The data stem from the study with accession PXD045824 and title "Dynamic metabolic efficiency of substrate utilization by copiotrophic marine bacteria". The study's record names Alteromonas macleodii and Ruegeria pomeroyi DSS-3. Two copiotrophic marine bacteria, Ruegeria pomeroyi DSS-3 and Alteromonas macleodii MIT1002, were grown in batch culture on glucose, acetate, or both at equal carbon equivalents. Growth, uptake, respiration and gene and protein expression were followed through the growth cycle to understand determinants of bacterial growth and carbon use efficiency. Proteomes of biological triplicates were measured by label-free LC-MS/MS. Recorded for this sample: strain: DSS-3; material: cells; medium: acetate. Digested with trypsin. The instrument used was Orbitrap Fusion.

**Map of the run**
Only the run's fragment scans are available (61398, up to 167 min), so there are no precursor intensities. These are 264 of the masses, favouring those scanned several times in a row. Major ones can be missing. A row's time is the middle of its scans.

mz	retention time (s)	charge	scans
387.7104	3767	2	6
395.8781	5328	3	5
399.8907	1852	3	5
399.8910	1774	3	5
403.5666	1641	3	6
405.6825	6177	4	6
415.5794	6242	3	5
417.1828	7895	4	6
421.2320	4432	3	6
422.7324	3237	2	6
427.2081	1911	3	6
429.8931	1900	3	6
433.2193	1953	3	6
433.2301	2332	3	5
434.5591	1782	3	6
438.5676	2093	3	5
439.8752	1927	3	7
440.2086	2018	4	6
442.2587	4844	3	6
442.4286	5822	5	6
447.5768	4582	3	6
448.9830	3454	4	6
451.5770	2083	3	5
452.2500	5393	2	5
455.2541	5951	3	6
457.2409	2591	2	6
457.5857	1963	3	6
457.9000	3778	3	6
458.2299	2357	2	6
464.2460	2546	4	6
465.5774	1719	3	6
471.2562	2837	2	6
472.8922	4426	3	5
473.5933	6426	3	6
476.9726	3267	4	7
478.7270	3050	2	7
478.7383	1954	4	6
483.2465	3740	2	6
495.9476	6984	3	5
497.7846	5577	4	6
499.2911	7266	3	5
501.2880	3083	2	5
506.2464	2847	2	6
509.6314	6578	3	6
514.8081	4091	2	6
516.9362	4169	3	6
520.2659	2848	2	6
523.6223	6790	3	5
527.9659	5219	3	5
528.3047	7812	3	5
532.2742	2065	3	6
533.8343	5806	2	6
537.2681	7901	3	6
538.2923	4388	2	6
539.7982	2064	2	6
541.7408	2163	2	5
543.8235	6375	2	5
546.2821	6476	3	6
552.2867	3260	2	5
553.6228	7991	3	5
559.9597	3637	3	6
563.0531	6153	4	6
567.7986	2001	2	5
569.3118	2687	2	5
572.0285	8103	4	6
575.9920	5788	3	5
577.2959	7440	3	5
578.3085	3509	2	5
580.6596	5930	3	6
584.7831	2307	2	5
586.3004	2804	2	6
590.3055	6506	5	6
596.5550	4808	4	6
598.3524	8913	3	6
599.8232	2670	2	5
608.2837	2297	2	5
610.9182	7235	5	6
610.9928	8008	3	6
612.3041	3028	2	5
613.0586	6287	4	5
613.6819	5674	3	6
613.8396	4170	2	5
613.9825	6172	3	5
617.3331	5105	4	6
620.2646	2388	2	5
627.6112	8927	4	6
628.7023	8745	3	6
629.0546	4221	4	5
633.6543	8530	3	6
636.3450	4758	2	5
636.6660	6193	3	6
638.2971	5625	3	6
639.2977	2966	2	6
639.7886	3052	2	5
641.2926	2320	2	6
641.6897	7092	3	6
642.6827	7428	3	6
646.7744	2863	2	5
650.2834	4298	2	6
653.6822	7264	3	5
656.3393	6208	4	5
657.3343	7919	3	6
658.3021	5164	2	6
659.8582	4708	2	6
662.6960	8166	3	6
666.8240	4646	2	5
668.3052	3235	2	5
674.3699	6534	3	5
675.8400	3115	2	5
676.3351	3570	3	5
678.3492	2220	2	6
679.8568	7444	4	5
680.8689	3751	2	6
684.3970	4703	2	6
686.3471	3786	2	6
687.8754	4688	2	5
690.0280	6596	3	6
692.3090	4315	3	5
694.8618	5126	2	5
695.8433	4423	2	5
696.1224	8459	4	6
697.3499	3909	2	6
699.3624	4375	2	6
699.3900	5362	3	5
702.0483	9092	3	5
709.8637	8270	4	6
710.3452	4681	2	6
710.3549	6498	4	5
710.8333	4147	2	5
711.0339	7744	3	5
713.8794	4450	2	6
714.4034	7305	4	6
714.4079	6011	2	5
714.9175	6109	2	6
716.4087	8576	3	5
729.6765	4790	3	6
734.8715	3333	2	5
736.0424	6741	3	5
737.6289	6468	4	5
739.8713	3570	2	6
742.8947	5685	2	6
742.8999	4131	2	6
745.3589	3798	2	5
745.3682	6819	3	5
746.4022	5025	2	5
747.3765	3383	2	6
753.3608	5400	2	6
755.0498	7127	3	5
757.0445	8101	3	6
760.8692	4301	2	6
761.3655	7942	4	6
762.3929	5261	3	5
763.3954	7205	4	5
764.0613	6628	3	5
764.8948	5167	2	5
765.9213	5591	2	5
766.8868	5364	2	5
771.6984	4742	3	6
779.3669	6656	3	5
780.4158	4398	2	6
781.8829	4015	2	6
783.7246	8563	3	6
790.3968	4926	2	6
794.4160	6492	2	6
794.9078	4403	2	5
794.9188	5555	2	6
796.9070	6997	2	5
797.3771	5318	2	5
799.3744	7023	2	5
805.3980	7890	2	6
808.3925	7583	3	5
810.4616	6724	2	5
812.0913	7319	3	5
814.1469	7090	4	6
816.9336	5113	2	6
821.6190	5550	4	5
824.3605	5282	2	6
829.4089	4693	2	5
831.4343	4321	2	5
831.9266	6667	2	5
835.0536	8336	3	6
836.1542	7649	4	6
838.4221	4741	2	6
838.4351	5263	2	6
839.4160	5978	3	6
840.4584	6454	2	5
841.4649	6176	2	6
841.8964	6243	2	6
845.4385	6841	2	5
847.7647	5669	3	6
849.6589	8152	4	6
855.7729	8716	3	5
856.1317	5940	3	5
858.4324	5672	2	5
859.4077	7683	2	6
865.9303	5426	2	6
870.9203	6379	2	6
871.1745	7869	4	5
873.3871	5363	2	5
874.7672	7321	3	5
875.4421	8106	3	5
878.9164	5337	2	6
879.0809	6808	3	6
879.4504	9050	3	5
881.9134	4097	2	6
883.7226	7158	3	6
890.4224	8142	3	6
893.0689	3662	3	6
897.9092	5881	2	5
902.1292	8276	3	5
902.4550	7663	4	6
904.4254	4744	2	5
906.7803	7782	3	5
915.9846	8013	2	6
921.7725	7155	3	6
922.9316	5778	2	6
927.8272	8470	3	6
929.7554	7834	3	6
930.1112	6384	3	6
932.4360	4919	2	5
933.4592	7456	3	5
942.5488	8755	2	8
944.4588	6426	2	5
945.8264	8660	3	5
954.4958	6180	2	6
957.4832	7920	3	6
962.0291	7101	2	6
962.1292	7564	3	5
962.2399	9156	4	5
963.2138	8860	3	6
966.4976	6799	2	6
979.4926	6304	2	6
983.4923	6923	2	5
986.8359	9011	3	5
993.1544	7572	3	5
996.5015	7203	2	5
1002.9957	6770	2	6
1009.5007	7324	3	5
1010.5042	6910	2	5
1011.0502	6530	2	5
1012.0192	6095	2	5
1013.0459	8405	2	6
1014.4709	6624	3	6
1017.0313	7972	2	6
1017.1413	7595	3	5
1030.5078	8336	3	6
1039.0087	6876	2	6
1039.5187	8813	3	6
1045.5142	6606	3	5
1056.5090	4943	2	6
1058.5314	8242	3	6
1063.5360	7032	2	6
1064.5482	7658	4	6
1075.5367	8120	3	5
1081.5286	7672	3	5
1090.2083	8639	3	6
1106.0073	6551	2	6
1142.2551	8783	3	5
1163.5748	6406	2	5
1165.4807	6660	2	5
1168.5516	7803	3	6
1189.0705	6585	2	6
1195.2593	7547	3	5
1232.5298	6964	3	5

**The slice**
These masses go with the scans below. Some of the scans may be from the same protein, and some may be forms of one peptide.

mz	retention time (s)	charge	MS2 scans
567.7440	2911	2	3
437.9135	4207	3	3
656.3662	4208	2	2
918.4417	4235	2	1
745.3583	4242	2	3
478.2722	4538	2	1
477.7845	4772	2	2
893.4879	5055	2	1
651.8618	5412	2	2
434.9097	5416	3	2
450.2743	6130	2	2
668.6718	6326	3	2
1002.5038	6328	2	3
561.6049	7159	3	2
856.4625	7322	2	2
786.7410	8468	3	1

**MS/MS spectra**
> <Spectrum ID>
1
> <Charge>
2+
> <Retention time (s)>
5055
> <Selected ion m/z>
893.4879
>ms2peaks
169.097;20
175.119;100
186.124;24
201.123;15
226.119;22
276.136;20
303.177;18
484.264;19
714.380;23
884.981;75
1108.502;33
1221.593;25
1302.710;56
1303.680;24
Call: NVGGRPAGSITAAQFLAR (confidence 60%); else something unlisted (confidence 40%)
Protein: Probable cytosol aminopeptidase (pepA, Q5LQN5), if the peptide is right
Peak identities: y1 175.119; y13 1302.710; b5 484.264; b15^2+ 714.380; a2 186.124; precursor-NH3^2+ 884.981; internal PA 169.097; internal SI 201.123; internal PAG 226.119; internal QF 276.136

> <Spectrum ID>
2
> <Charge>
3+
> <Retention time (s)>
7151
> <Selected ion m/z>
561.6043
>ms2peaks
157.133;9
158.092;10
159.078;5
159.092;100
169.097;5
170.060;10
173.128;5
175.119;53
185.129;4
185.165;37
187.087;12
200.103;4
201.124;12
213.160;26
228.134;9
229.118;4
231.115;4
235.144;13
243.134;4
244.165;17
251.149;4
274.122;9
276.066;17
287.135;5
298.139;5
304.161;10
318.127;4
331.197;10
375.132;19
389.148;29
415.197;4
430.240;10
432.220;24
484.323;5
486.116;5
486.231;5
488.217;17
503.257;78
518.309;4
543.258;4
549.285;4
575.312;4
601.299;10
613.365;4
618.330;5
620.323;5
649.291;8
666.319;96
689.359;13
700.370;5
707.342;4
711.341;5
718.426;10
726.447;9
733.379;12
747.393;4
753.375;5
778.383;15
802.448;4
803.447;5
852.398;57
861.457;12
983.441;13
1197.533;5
Call: LVLC[+57.0215]DVMWYAQER (confidence 99%)
Protein: Probable cytosol aminopeptidase (pepA, Q5LQN5)
Peak identities: y1 175.119; y2 304.161; y3 432.220; y4 503.257; y5 666.319; y6 852.398; y7 983.441; y9 1197.533; b2 213.160; b5 601.299; b6 700.370; y1-NH3 158.092; y2-NH3 287.135; y3-NH3 415.197; y4-NH3 486.231; y5-NH3 649.291; a2 185.165; internal AQ 200.103; internal VM 231.115; internal LC[+57.0215] 274.122; internal C[+57.0215]D 276.066; internal MW 318.127; internal C[+57.0215]DV 375.132; internal LC[+57.0215]D 389.148; internal VLC[+57.0215]D 488.217; immonium W 159.092
Probably co-isolated: NAHLGVDAVINMLSPK, 3+, precursor 560.30. Ions: y2 244.165; y3 331.197; b7 707.342; b8 778.383; y7 802.448

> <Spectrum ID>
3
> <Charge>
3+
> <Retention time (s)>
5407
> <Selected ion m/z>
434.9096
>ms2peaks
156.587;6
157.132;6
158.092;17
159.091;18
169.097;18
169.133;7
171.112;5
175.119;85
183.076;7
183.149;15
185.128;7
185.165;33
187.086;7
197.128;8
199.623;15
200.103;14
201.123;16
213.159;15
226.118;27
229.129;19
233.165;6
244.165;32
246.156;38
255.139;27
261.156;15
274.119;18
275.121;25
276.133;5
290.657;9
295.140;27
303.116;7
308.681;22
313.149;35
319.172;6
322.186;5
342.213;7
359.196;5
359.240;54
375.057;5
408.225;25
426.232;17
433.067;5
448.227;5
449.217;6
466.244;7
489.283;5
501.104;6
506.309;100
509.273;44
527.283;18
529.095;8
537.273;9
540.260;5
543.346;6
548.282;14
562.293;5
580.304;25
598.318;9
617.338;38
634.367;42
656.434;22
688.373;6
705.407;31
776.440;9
Call: PAGSITAAQFLAR (confidence 99%)
Protein: Probable cytosol aminopeptidase (pepA, Q5LQN5)
Peak identities: y1 175.119; y2 246.156; y3 359.240; y4 506.309; y5 634.367; y6 705.407; y7 776.440; b2 169.097; b3 226.118; b4 313.149; b5 426.232; b6 527.283; b7 598.318; y1-NH3 158.092; y2-NH3 229.129; y3-NH3 342.213; y4-NH3 489.283; y5-NH3 617.338; y6-NH3 688.373; b4-H2O 295.140; b5-H2O 408.225; b6-H2O 509.273; b7-H2O 580.304; internal LA-CO 157.132; internal LA 185.128; internal AQ 200.103; internal SI 201.123; internal QF 276.133

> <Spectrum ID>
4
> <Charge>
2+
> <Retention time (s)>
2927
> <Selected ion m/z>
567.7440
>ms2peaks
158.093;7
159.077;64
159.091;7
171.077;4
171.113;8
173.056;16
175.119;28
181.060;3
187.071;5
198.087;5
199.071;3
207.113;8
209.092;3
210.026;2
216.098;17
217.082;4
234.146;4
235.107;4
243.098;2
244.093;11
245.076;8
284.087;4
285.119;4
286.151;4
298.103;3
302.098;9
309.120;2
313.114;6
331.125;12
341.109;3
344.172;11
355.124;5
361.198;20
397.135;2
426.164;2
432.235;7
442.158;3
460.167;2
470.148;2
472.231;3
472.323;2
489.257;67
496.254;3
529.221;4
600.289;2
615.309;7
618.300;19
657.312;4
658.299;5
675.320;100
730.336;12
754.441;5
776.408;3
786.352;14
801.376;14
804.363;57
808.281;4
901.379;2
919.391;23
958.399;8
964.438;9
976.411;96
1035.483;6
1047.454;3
Call: SAGDEGEGAWR (confidence 99%)
Protein: Probable cytosol aminopeptidase (pepA, Q5LQN5)
Peak identities: y1 175.119; y2 361.198; y3 432.235; y4 489.257; y5 618.300; y6 675.320; y7 804.363; y8 919.391; y9 976.411; y10 1047.454; b2 159.077; b3 216.098; b4 331.125; b5 460.167; y1-NH3 158.093; y2-NH3 344.172; y4-NH3 472.231; y5-H2O 600.289; y6-H2O 657.312; y6-NH3 658.299; y7-H2O 786.352; y8-H2O 901.379; y9-H2O 958.399; b3-H2O 198.087; b4-H2O 313.114; b5-H2O 442.158; internal GD 173.056; internal EG 187.071; internal DE-CO 217.082; internal AGD 244.093; internal DE 245.076; internal GDE-H2O 284.087; internal GDE 302.098; immonium W 159.091

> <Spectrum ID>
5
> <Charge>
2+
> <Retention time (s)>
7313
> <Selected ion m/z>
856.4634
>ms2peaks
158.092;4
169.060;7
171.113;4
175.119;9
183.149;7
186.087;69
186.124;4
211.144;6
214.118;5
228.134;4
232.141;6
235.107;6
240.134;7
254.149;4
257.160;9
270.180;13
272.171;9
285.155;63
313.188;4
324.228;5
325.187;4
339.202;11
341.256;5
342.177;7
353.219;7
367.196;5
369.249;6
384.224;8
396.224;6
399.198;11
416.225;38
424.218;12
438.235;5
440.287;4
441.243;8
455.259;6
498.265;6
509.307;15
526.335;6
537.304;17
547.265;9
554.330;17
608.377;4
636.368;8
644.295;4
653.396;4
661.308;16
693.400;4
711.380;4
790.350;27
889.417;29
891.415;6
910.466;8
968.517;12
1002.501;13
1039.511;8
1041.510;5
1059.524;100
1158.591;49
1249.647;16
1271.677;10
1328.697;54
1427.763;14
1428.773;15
Call: ANVVGLVGLVENMPSGR (confidence 98%)
Protein: Probable cytosol aminopeptidase (pepA, Q5LQN5)
Peak identities: y1 175.119; y2 232.141; y4 416.225; y5 547.265; y6 661.308; y7 790.350; y8 889.417; y9 1002.501; y10 1059.524; y11 1158.591; y12 1271.677; y13 1328.697; y14 1427.763; b2 186.087; b3 285.155; b4 384.224; b5 441.243; b6 554.330; b7 653.396; y4-NH3 399.198; y10-H2O 1041.510; b2-NH3 169.060; b4-NH3 367.196; b5-NH3 424.218; b6-NH3 537.304; b7-NH3 636.368; a2 158.092; a3 257.160; a6 526.335; internal GL 171.113; internal NV-CO 186.124; internal NV 214.118; internal VGL 270.180; internal NVV 313.188; internal VVGL 369.249; y14 13C 1428.773

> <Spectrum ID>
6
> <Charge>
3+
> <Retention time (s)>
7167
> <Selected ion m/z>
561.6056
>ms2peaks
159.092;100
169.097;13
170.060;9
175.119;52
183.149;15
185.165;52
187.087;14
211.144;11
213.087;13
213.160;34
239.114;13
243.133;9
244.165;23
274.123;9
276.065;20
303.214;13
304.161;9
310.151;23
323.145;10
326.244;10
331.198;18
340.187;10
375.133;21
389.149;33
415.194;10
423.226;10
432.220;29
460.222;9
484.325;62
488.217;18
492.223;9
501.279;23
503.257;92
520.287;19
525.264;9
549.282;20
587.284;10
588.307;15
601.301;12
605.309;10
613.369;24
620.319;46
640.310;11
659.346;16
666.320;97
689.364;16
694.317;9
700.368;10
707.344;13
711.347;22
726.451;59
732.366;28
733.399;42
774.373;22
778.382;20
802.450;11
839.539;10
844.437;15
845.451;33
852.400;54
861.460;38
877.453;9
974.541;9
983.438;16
Same precursor as scan 2 and at about the same time. Recurring here: scan 2's b6, y1, y2, y3, y4, y5, y6 and y7.
Call: LVLC[+57.0215]DVMWYAQER (confidence 99%)
Protein: Probable cytosol aminopeptidase (pepA, Q5LQN5)
Peak identities: y1 175.119; y2 304.161; y3 432.220; y4 503.257; y5 666.320; y6 852.400; y7 983.438; y7^2+ 492.223; b2 213.160; b3 326.244; b5 601.301; b6 700.368; y3-NH3 415.194; a2 185.165; internal C[+57.0215]DV 375.133; internal LC[+57.0215]D 389.149; internal VLC[+57.0215]D 488.217; immonium W 159.092
Probably co-isolated: THAPLPDLILEPLVR, 3+, precursor 562.00. Ions: b2 239.114; b3 310.151; y4 484.325; b5 520.287; y5 613.369; y6 726.451; b7 732.366; y7 839.539; b8 845.451

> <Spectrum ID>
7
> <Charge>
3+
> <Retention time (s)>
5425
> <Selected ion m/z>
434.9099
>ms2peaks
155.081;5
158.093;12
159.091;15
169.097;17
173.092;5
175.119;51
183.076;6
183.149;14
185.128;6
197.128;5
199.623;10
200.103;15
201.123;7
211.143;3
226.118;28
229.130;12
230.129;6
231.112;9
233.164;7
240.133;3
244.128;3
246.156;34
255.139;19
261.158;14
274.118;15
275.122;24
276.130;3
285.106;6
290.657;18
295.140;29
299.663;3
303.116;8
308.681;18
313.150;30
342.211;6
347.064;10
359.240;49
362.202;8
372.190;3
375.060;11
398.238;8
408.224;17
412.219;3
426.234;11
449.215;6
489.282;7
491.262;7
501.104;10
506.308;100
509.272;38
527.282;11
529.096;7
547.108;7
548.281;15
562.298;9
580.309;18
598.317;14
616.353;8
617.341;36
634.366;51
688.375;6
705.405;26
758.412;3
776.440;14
Same precursor as scan 3 and at about the same time. Shared peaks include scan 3's b7, y1, y2, y3, y4, y5, y6 and y7.
Call: PAGSITAAQFLAR (confidence 99%)
Protein: Probable cytosol aminopeptidase (pepA, Q5LQN5)
Peak identities: y1 175.119; y2 246.156; y3 359.240; y4 506.308; y5 634.366; y6 705.405; y7 776.440; b2 169.097; b3 226.118; b4 313.150; b5 426.234; b6 527.282; b7 598.317; y1-NH3 158.093; y2-NH3 229.130; y3-NH3 342.211; y4-NH3 489.282; y5-NH3 617.341; y6-NH3 688.375; b4-H2O 295.140; b5-H2O 408.224; b6-H2O 509.272; b7-H2O 580.309; a5 398.238; internal TA-H2O 155.081; internal TA 173.092; internal LA 185.128; internal AQ 200.103; internal SI 201.123; internal FL-CO 233.164; internal TAA 244.128; internal FL 261.158; internal TAAQ 372.190

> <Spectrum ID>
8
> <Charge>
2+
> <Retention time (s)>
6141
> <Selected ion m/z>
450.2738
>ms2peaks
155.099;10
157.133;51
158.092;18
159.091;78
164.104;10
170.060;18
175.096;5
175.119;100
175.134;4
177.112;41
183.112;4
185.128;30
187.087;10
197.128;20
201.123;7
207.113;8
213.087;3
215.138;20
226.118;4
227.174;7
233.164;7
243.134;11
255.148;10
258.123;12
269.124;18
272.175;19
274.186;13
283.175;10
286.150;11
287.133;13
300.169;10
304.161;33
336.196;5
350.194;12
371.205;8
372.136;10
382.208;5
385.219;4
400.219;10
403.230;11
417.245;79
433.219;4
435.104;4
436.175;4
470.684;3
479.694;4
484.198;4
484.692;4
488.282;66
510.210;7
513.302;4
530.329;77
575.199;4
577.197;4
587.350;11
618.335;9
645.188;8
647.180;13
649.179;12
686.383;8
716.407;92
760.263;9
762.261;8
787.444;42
Call: SLPALLER at M+1 (confidence 80%); else something unlisted (confidence 20%)
Peak identities: y1 175.119; y2 304.161; y3 417.245; y4 530.329; b2 201.123; y1-NH3 158.092; y2-H2O 286.150; y2-NH3 287.133; y3-NH3 400.219; y4-NH3 513.302; b2-H2O 183.112

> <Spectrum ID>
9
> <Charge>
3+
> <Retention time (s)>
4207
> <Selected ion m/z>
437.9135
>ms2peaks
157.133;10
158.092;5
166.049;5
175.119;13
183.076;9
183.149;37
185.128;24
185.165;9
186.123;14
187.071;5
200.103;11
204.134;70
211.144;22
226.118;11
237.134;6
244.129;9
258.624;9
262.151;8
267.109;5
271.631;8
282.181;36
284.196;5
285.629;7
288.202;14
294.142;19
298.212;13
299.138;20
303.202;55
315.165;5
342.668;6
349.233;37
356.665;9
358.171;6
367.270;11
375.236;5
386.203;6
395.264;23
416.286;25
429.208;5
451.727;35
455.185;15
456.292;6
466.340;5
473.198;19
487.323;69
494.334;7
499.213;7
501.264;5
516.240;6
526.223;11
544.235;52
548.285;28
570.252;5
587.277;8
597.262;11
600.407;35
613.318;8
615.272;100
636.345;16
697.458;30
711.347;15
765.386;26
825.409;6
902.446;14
Call: GGDKDAAPLALVGK (confidence 99%)
Protein: Probable cytosol aminopeptidase (pepA, Q5LQN5)
Peak identities: y2 204.134; y3 303.202; y4 416.286; y5 487.323; y6 600.407; y7 697.458; y7^2+ 349.233; b4 358.171; b5 473.198; b6 544.235; b7 615.272; b8^2+ 356.665; b9 825.409; y2-H2O 186.123; b5-H2O 455.185; b6-H2O 526.223; b7-H2O 597.262; a6 516.240; a7 587.277; internal LA-CO 157.133; internal PL-CO 183.149; internal LA 185.128; internal DA 187.071; internal PL 211.144; internal DK 244.129; internal APL 282.181; internal ALV 284.196; internal LAL 298.212; internal KDA 315.165; internal KDAA 386.203; internal PLAL 395.264; internal PLALV 494.334

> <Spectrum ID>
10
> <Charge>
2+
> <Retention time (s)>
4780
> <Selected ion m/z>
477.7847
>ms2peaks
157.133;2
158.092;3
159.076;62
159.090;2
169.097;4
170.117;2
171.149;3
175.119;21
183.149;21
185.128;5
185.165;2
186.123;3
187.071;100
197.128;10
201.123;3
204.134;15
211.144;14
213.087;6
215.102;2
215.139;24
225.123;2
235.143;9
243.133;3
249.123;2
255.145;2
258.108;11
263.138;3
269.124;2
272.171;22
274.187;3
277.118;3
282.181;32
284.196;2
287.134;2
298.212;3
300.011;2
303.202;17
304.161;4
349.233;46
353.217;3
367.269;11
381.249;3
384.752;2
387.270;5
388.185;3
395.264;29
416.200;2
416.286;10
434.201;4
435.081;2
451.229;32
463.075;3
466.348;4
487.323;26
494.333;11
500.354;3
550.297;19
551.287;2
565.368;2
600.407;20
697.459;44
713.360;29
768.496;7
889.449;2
Against scan 9, this peptide measures about 357.16 Da lighter. Recurring here: scan 9's y2, y3, y4, y5, y6, y7 and y7^2+. Moved by the same mass: scan 9's b6 to 187.071 (b2 here), b7 to 258.108 (b3 here).
Call: DAAPLALVGK (confidence 99%)
Protein: Probable cytosol aminopeptidase (pepA, Q5LQN5)
Peak identities: y2 204.134; y3 303.202; y4 416.286; y5 487.323; y6 600.407; y7 697.459; y7^2+ 349.233; y8 768.496; y8^2+ 384.752; b2 187.071; b3 258.108; y2-H2O 186.123; a2 159.076; internal LA-CO 157.133; internal AP 169.097; internal PL-CO 183.149; internal LA 185.128; internal PL 211.144; internal APL 282.181; internal ALV 284.196; internal LAL 298.212; internal AAPL 353.217; internal PLAL 395.264; internal PLALV 494.333

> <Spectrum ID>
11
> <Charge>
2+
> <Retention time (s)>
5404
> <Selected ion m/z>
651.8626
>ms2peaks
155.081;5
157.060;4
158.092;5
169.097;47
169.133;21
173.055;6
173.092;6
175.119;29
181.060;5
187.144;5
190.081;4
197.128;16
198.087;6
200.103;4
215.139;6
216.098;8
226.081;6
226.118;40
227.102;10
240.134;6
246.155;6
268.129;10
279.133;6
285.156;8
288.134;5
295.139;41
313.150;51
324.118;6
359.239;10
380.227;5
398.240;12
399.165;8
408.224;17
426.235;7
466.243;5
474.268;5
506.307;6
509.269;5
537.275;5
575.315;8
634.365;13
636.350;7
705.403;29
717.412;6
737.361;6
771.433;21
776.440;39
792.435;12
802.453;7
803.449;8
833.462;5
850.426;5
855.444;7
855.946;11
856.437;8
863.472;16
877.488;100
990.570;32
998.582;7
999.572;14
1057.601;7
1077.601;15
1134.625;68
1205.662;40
The same neutral mass as scan 7, at another charge and at about the same time. The peaks in common include scan 7's b5, y1, y2, y3, y4, y5, y6 and y7.
Call: PAGSITAAQFLAR (confidence 99%)
Protein: Probable cytosol aminopeptidase (pepA, Q5LQN5)
Peak identities: y1 175.119; y2 246.155; y3 359.239; y4 506.307; y5 634.365; y6 705.403; y7 776.440; y8 877.488; y9 990.570; y10 1077.601; y11 1134.625; y12 1205.662; b2 169.097; b3 226.118; b4 313.150; b5 426.235; y1-NH3 158.092; b4-H2O 295.139; b5-H2O 408.224; b6-H2O 509.269; a4 285.156; a5 398.240; internal TA-H2O 155.081; internal TA 173.092; internal IT-CO 187.144; internal IT-H2O 197.128; internal AGS-H2O 198.087; internal AQ 200.103; internal IT 215.139; internal AGS 216.098

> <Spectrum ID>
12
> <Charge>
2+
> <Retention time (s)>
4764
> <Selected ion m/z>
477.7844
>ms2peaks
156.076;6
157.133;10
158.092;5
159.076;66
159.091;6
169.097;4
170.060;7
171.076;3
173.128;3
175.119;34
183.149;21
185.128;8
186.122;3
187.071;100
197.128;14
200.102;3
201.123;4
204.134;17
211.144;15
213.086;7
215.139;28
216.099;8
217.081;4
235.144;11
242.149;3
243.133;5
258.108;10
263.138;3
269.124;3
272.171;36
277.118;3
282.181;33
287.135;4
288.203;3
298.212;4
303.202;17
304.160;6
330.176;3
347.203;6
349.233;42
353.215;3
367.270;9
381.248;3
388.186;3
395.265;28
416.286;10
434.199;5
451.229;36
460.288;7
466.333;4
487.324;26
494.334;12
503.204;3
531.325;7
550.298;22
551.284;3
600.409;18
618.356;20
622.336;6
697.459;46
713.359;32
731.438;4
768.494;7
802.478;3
Same precursor as scan 10 and at about the same time. The peaks in common include that scan's y2, y3, y4, y5, y6, y7, y7^2+ and y8.
Call: DAAPLALVGK (confidence 99%)
Protein: Probable cytosol aminopeptidase (pepA, Q5LQN5)
Peak identities: y2 204.134; y3 303.202; y4 416.286; y5 487.324; y6 600.409; y7 697.459; y7^2+ 349.233; y8 768.494; b2 187.071; b3 258.108; y2-H2O 186.122; a2 159.076; internal LA-CO 157.133; internal AP 169.097; internal PL-CO 183.149; internal LA 185.128; internal PL 211.144; internal APL 282.181; internal LAL 298.212; internal AAPL 353.215; internal PLAL 395.265; internal PLALV 494.334

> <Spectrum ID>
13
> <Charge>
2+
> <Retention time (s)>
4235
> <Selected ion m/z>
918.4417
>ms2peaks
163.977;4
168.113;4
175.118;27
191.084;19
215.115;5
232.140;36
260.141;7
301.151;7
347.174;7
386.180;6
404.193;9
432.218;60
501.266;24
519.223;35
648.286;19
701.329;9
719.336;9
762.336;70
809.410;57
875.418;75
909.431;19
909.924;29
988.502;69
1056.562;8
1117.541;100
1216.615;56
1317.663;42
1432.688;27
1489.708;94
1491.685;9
Call: SMKGDTVEIINTDAEGR (confidence 99%)
Protein: Probable cytosol aminopeptidase (pepA, Q5LQN5)
Peak identities: y1 175.118; y2 232.140; y4 432.218; y6 648.286; y7 762.336; y8 875.418; y9 988.502; y10 1117.541; y11 1216.615; y12 1317.663; y13 1432.688; y14 1489.708; y15^2+ 809.410; b3 347.174; b4 404.193; b5 519.223; b7 719.336; y2-NH3 215.115; b4-H2O 386.180; b7-H2O 701.329; a2 191.084; precursor-H2O^2+ 909.431; precursor-NH3^2+ 909.924; internal MK 260.141; internal KGD 301.151

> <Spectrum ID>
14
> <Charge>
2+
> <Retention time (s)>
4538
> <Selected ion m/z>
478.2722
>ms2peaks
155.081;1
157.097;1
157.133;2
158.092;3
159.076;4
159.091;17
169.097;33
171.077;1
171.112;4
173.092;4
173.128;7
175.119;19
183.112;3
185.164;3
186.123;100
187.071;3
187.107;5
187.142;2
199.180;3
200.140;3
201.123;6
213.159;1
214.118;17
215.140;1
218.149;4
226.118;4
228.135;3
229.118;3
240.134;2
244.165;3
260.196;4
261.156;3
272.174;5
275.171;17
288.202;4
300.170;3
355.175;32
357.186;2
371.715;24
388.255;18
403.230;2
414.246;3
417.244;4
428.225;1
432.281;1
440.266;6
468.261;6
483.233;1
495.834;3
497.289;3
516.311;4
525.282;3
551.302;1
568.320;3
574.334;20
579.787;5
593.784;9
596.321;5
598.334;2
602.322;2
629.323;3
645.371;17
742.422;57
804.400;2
Call: NVPAWIGAK (confidence 99%)
Protein: GumN family protein (SPO3146, Q5LNQ7)
Peak identities: y2 218.149; y3 275.171; y4 388.255; y5 574.334; y6 645.371; y7 742.422; y7^2+ 371.715; b2 214.118; y2-H2O 200.140; y2-NH3 201.123; a2 186.123; internal PA 169.097; internal IG 171.112; internal WI-CO 272.174; internal WI 300.170; internal PAW 355.175; internal AWIG 428.225; internal PAWI 468.261; internal PAWIG 525.282; internal PAWIGA 596.321; immonium W 159.091

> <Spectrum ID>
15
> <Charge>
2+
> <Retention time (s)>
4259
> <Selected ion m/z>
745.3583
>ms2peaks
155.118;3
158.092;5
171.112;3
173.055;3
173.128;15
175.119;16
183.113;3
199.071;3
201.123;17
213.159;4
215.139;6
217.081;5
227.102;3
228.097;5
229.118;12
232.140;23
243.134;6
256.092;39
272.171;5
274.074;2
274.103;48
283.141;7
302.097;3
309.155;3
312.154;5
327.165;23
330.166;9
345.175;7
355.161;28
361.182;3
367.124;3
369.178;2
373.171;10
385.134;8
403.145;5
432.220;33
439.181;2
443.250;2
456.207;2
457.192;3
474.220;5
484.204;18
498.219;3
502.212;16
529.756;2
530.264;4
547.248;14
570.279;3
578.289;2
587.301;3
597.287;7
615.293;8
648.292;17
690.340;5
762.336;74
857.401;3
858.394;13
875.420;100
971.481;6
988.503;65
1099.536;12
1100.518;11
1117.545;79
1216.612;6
Against scan 13, this peptide measures about 346.17 Da lighter. The peaks in common include that scan's y2, y4, y6, y7, y8, y9, y10 and y11. Shifted by that mass: scan 13's b5 to 173.055 (b2 here), b7 to 373.171 (b4 here).
Call: GDTVEIINTDAEGR (confidence 99%)
Protein: Probable cytosol aminopeptidase (pepA, Q5LQN5)
Peak identities: y1 175.119; y2 232.140; y3 361.182; y4 432.220; y5 547.248; y6 648.292; y7 762.336; y8 875.420; y9 988.503; y10 1117.545; y11 1216.612; b2 173.055; b3 274.103; b4 373.171; b5 502.212; b6 615.293; y1-NH3 158.092; y8-NH3 858.394; y9-NH3 971.481; y10-H2O 1099.536; y10-NH3 1100.518; b3-H2O 256.092; b4-H2O 355.161; b5-H2O 484.204; b6-H2O 597.287; a4 345.175; a5 474.220; a6 587.301; internal TV-CO 173.128; internal TV-H2O 183.113; internal DT-H2O 199.071; internal TV 201.123; internal EI-CO 215.139; internal DT 217.081; internal VE 229.118; internal EI 243.134; internal TVE-H2O 312.154; internal TVE 330.166; internal TVEI 443.250

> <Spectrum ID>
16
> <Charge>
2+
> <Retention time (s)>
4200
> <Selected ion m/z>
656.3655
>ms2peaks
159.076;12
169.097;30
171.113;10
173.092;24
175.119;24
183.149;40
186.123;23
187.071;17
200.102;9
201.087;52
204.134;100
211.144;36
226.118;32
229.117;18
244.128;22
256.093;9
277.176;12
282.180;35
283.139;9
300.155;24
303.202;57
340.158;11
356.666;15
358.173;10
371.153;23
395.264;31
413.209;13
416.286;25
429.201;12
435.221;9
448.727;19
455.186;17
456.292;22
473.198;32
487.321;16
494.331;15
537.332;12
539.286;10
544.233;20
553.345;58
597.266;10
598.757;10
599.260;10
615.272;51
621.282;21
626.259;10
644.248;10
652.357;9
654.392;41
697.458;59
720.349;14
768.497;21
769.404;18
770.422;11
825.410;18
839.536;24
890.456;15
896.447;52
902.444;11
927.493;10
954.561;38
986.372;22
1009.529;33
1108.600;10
The same neutral mass as scan 9, in a different charge state and at about the same time. Shared peaks include scan 9's b7, b8^2+, b9, y2, y3, y4, y5 and y7.
Call: GGDKDAAPLALVGK (confidence 99%)
Protein: Probable cytosol aminopeptidase (pepA, Q5LQN5)
Peak identities: y2 204.134; y3 303.202; y4 416.286; y5 487.321; y7 697.458; y8 768.497; y9 839.536; y10 954.561; b4 358.173; b5 473.198; b6 544.233; b7 615.272; b8^2+ 356.666; b9 825.410; b9^2+ 413.209; b10 896.447; b10^2+ 448.727; b11 1009.529; b12 1108.600; y2-H2O 186.123; b4-H2O 340.158; b5-H2O 455.186; b7-H2O 597.266; internal DA-CO 159.076; internal AP 169.097; internal PL-CO 183.149; internal DA 187.071; internal PL 211.144; internal DK 244.128; internal APL 282.180; internal PLAL 395.264; internal PLALV 494.331

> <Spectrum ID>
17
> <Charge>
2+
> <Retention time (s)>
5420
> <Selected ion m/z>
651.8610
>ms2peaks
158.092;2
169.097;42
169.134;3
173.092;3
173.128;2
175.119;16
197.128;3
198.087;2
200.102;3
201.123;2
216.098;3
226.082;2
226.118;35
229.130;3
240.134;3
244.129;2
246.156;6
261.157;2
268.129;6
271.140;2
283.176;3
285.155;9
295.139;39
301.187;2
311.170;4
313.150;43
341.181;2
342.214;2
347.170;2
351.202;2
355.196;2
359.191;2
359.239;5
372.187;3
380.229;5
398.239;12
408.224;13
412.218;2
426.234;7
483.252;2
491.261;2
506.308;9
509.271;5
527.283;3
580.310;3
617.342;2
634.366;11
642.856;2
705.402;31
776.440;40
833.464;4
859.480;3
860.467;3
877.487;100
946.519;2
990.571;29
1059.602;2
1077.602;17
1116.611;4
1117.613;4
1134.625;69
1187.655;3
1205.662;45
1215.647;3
Same neutral mass as scan 7, in a different charge state and at about the same time. The peaks in common include scan 7's b6, y1, y2, y3, y4, y5, y6 and y7.
Call: PAGSITAAQFLAR (confidence 99%)
Protein: Probable cytosol aminopeptidase (pepA, Q5LQN5)
Peak identities: y1 175.119; y2 246.156; y3 359.239; y4 506.308; y5 634.366; y6 705.402; y7 776.440; y8 877.487; y9 990.571; y10 1077.602; y11 1134.625; y12 1205.662; b2 169.097; b3 226.118; b4 313.150; b5 426.234; b6 527.283; y1-NH3 158.092; y2-NH3 229.130; y3-NH3 342.214; y5-NH3 617.342; y8-H2O 859.480; y8-NH3 860.467; y10-H2O 1059.602; y11-H2O 1116.611; y12-H2O 1187.655; b4-H2O 295.139; b5-H2O 408.224; b6-H2O 509.271; b7-H2O 580.310; a4 285.155; a5 398.239; precursor-H2O^2+ 642.856; internal TA 173.092; internal SI-CO 173.128; internal AGS-H2O 198.087; internal AQ 200.102; internal SI 201.123; internal AGS 216.098; internal TAA 244.129; internal FL 261.157; internal AAQ 271.140; internal AQF 347.170; internal GSIT 359.191; internal TAAQ 372.187; y11-H2O 13C 1117.613

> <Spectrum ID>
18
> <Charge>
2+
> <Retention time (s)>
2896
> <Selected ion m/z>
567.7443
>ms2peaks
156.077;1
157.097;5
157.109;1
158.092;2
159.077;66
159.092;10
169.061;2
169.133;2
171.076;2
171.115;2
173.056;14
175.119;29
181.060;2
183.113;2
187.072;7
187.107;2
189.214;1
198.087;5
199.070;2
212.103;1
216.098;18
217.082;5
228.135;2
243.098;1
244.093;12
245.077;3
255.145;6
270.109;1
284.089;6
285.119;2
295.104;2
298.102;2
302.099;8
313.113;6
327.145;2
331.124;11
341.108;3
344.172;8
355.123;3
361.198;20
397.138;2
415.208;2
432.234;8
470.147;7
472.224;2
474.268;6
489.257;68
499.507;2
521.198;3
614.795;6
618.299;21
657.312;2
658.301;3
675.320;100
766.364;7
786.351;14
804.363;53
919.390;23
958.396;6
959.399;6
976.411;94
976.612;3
The same precursor as scan 4. Shared peaks include that scan's y2, y3, y4, y5, y6, y7, y8 and y9.
Call: SAGDEGEGAWR (confidence 99%)
Protein: Probable cytosol aminopeptidase (pepA, Q5LQN5)
Peak identities: y1 175.119; y2 361.198; y3 432.234; y4 489.257; y5 618.299; y6 675.320; y7 804.363; y8 919.390; y9 976.411; b2 159.077; b3 216.098; b4 331.124; y1-H2O 157.109; y1-NH3 158.092; y2-NH3 344.172; y3-NH3 415.208; y6-H2O 657.312; y7-H2O 786.351; y9-H2O 958.396; b3-H2O 198.087; b4-H2O 313.113; internal EG-H2O 169.061; internal GD 173.056; internal EG 187.072; internal DE-CO 217.082; internal AGD 244.093; internal DE 245.077; internal GDE-H2O 284.089; internal GDE 302.099; immonium W 159.092; y9-H2O 13C 959.399

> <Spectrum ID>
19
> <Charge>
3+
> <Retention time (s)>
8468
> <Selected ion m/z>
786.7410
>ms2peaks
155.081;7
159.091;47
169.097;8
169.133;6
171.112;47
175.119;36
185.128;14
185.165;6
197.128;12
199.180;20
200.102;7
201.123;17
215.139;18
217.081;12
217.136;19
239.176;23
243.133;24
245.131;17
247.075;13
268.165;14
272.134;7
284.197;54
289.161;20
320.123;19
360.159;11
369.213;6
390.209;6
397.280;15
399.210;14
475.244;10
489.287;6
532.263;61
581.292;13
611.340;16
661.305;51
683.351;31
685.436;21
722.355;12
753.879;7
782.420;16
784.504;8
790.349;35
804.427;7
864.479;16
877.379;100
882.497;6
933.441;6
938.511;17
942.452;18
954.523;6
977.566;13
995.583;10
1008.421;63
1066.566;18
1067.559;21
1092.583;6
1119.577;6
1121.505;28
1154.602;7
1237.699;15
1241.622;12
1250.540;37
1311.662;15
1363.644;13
Call: VALITEGPTLIELMSEEGWNR (confidence 99%)
Protein: GumN family protein (SPO3146, Q5LNQ7)
Peak identities: y1 175.119; y2 289.161; y3 475.244; y4 532.263; y5 661.305; y6 790.349; y7 877.379; y8 1008.421; y9 1121.505; y10 1250.540; y11 1363.644; b2 171.112; b3 284.197; b4 397.280; b9 882.497; b10 995.583; b12 1237.699; y2-NH3 272.134; b9-H2O 864.479; b10-H2O 977.566; internal GP 155.081; internal AL 185.128; internal IT-H2O 197.128; internal IT 215.139; internal SE 217.081; internal LM-CO 217.136; internal IE 243.133; internal LM 245.131; internal GPTL 369.213; immonium W 159.091

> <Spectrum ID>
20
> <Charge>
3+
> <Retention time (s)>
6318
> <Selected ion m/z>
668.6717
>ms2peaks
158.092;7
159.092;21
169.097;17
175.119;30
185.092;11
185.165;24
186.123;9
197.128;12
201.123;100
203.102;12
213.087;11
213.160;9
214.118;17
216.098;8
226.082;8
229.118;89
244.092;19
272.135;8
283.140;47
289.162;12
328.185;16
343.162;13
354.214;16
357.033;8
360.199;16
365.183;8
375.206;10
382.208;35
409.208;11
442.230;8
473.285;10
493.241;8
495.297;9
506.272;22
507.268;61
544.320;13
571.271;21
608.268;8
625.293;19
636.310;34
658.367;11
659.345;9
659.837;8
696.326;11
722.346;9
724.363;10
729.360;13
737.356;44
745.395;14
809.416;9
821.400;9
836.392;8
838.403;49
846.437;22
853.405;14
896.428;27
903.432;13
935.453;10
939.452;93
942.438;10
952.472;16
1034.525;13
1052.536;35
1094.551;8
Call: DLVNEPANVLTTTEFANR (confidence 99%)
Protein: Probable cytosol aminopeptidase (pepA, Q5LQN5)
Peak identities: y1 175.119; y2 289.162; y3 360.199; y4 507.268; y5 636.310; y6 737.356; y7 838.403; y8 939.452; y9 1052.536; b2 229.118; b3 328.185; b4 442.230; b5 571.271; b8 853.405; b9 952.472; y1-NH3 158.092; y2-NH3 272.135; y9-H2O 1034.525; y12-H2O^2+ 659.837; b9-NH3 935.453; a2 201.123; internal PA 169.097; internal TT-H2O 185.092; internal LV-CO 185.165; internal VN-CO 186.123; internal TT 203.102; internal LV 213.160; internal VN 214.118; internal NE-CO 216.098; internal NE-H2O 226.082; internal NE 244.092; internal PAN 283.140; internal VNE 343.162; internal PANV 382.208

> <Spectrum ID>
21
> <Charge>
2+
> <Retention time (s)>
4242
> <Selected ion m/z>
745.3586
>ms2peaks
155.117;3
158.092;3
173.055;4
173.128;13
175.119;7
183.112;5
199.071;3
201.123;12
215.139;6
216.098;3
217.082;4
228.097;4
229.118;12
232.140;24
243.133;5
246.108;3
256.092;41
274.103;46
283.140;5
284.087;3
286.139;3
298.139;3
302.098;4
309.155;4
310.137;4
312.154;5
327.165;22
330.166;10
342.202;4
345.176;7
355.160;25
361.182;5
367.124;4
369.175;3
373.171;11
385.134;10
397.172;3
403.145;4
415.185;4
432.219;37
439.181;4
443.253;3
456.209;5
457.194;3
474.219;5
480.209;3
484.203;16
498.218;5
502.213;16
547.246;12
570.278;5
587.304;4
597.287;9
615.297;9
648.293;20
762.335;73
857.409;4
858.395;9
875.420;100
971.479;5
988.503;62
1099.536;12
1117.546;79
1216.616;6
Same precursor as scan 15 and at about the same time. Recurring here: scan 15's y4, y5, y6, y7, y8, y9, y10 and y11.
Call: GDTVEIINTDAEGR (confidence 99%)
Protein: Probable cytosol aminopeptidase (pepA, Q5LQN5)
Peak identities: y1 175.119; y2 232.140; y3 361.182; y4 432.219; y5 547.246; y6 648.293; y7 762.335; y8 875.420; y9 988.503; y10 1117.546; y11 1216.616; b2 173.055; b3 274.103; b4 373.171; b5 502.213; b6 615.297; y1-NH3 158.092; y8-H2O 857.409; y8-NH3 858.395; y9-NH3 971.479; y10-H2O 1099.536; b3-H2O 256.092; b4-H2O 355.160; b5-H2O 484.203; b6-H2O 597.287; a3 246.108; a4 345.176; a5 474.219; a6 587.304; internal TV-CO 173.128; internal TV-H2O 183.112; internal DT-H2O 199.071; internal TV 201.123; internal EI-CO 215.139; internal NT 216.098; internal DT 217.082; internal VE 229.118; internal EI 243.133; internal TVE-H2O 312.154; internal TVE 330.166; internal VEI 342.202

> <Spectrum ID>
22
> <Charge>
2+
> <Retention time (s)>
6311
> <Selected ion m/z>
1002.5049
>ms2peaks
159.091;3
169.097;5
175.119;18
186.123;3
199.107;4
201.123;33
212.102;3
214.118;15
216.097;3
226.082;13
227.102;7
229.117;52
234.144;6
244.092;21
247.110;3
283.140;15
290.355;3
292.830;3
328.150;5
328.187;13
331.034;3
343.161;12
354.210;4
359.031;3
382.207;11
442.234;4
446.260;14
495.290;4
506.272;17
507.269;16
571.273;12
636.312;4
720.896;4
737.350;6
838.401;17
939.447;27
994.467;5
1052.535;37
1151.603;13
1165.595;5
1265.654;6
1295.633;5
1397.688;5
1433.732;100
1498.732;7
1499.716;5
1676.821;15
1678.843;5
Same neutral mass as scan 20, at another charge and at about the same time. The peaks in common include that scan's b5, y1, y4, y5, y6, y7, y8 and y9.
Call: DLVNEPANVLTTTEFANR (confidence 99%)
Protein: Probable cytosol aminopeptidase (pepA, Q5LQN5)
Peak identities: y1 175.119; y4 507.269; y5 636.312; y6 737.350; y7 838.401; y8 939.447; y9 1052.535; y10 1151.603; y11 1265.654; y13 1433.732; y15 1676.821; b2 229.117; b3 328.187; b4 442.234; b5 571.273; a2 201.123; internal PA 169.097; internal VN-CO 186.123; internal EP-CO 199.107; internal VN 214.118; internal NE-CO 216.097; internal NE-H2O 226.082; internal EP 227.102; internal NE 244.092; internal PAN 283.140; internal VNE 343.161; internal PANV 382.207; internal PANVL 495.290

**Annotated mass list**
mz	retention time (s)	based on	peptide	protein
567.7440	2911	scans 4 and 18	SAGDEGEGAWR	pepA
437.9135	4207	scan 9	GGDKDAAPLALVGK	pepA
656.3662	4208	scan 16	GGDKDAAPLALVGK	pepA
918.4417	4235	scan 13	SMKGDTVEIINTDAEGR	pepA
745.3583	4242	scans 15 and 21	GDTVEIINTDAEGR	pepA
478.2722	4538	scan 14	NVPAWIGAK	GumN family protein (Q5LNQ7)
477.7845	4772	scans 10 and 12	DAAPLALVGK	pepA
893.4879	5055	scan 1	NVGGRPAGSITAAQFLAR (uncertain)	pepA, if the peptide is right
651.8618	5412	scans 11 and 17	PAGSITAAQFLAR	pepA
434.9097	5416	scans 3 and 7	PAGSITAAQFLAR	pepA
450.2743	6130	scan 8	SLPALLER at M+1 (uncertain)	-
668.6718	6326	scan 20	DLVNEPANVLTTTEFANR	pepA
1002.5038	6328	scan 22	DLVNEPANVLTTTEFANR	pepA
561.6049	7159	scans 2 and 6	LVLC[+57.0215]DVMWYAQER	pepA
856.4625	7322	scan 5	ANVVGLVGLVENMPSGR	pepA
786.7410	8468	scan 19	VALITEGPTLIELMSEEGWNR	GumN family protein (Q5LNQ7)

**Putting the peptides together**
- Scans 2, 3, 4, 5, 6, 7, 9, 10, 11, 12, 13, 15, 16, 17, 18, 20, 21 and 22: 9 peptides of Probable cytosol aminopeptidase (pepA, Q5LQN5). These scans cover residues 182-199, 246-259, 303-319, 329-358, 399-409 and 434-446 of its 493 residues. Scan 1 may belong here too.
- Scans 14 and 19: 2 peptides of GumN family protein (SPO3146, Q5LNQ7). These scans cover residues 118-138 and 147-155 of its 331 residues.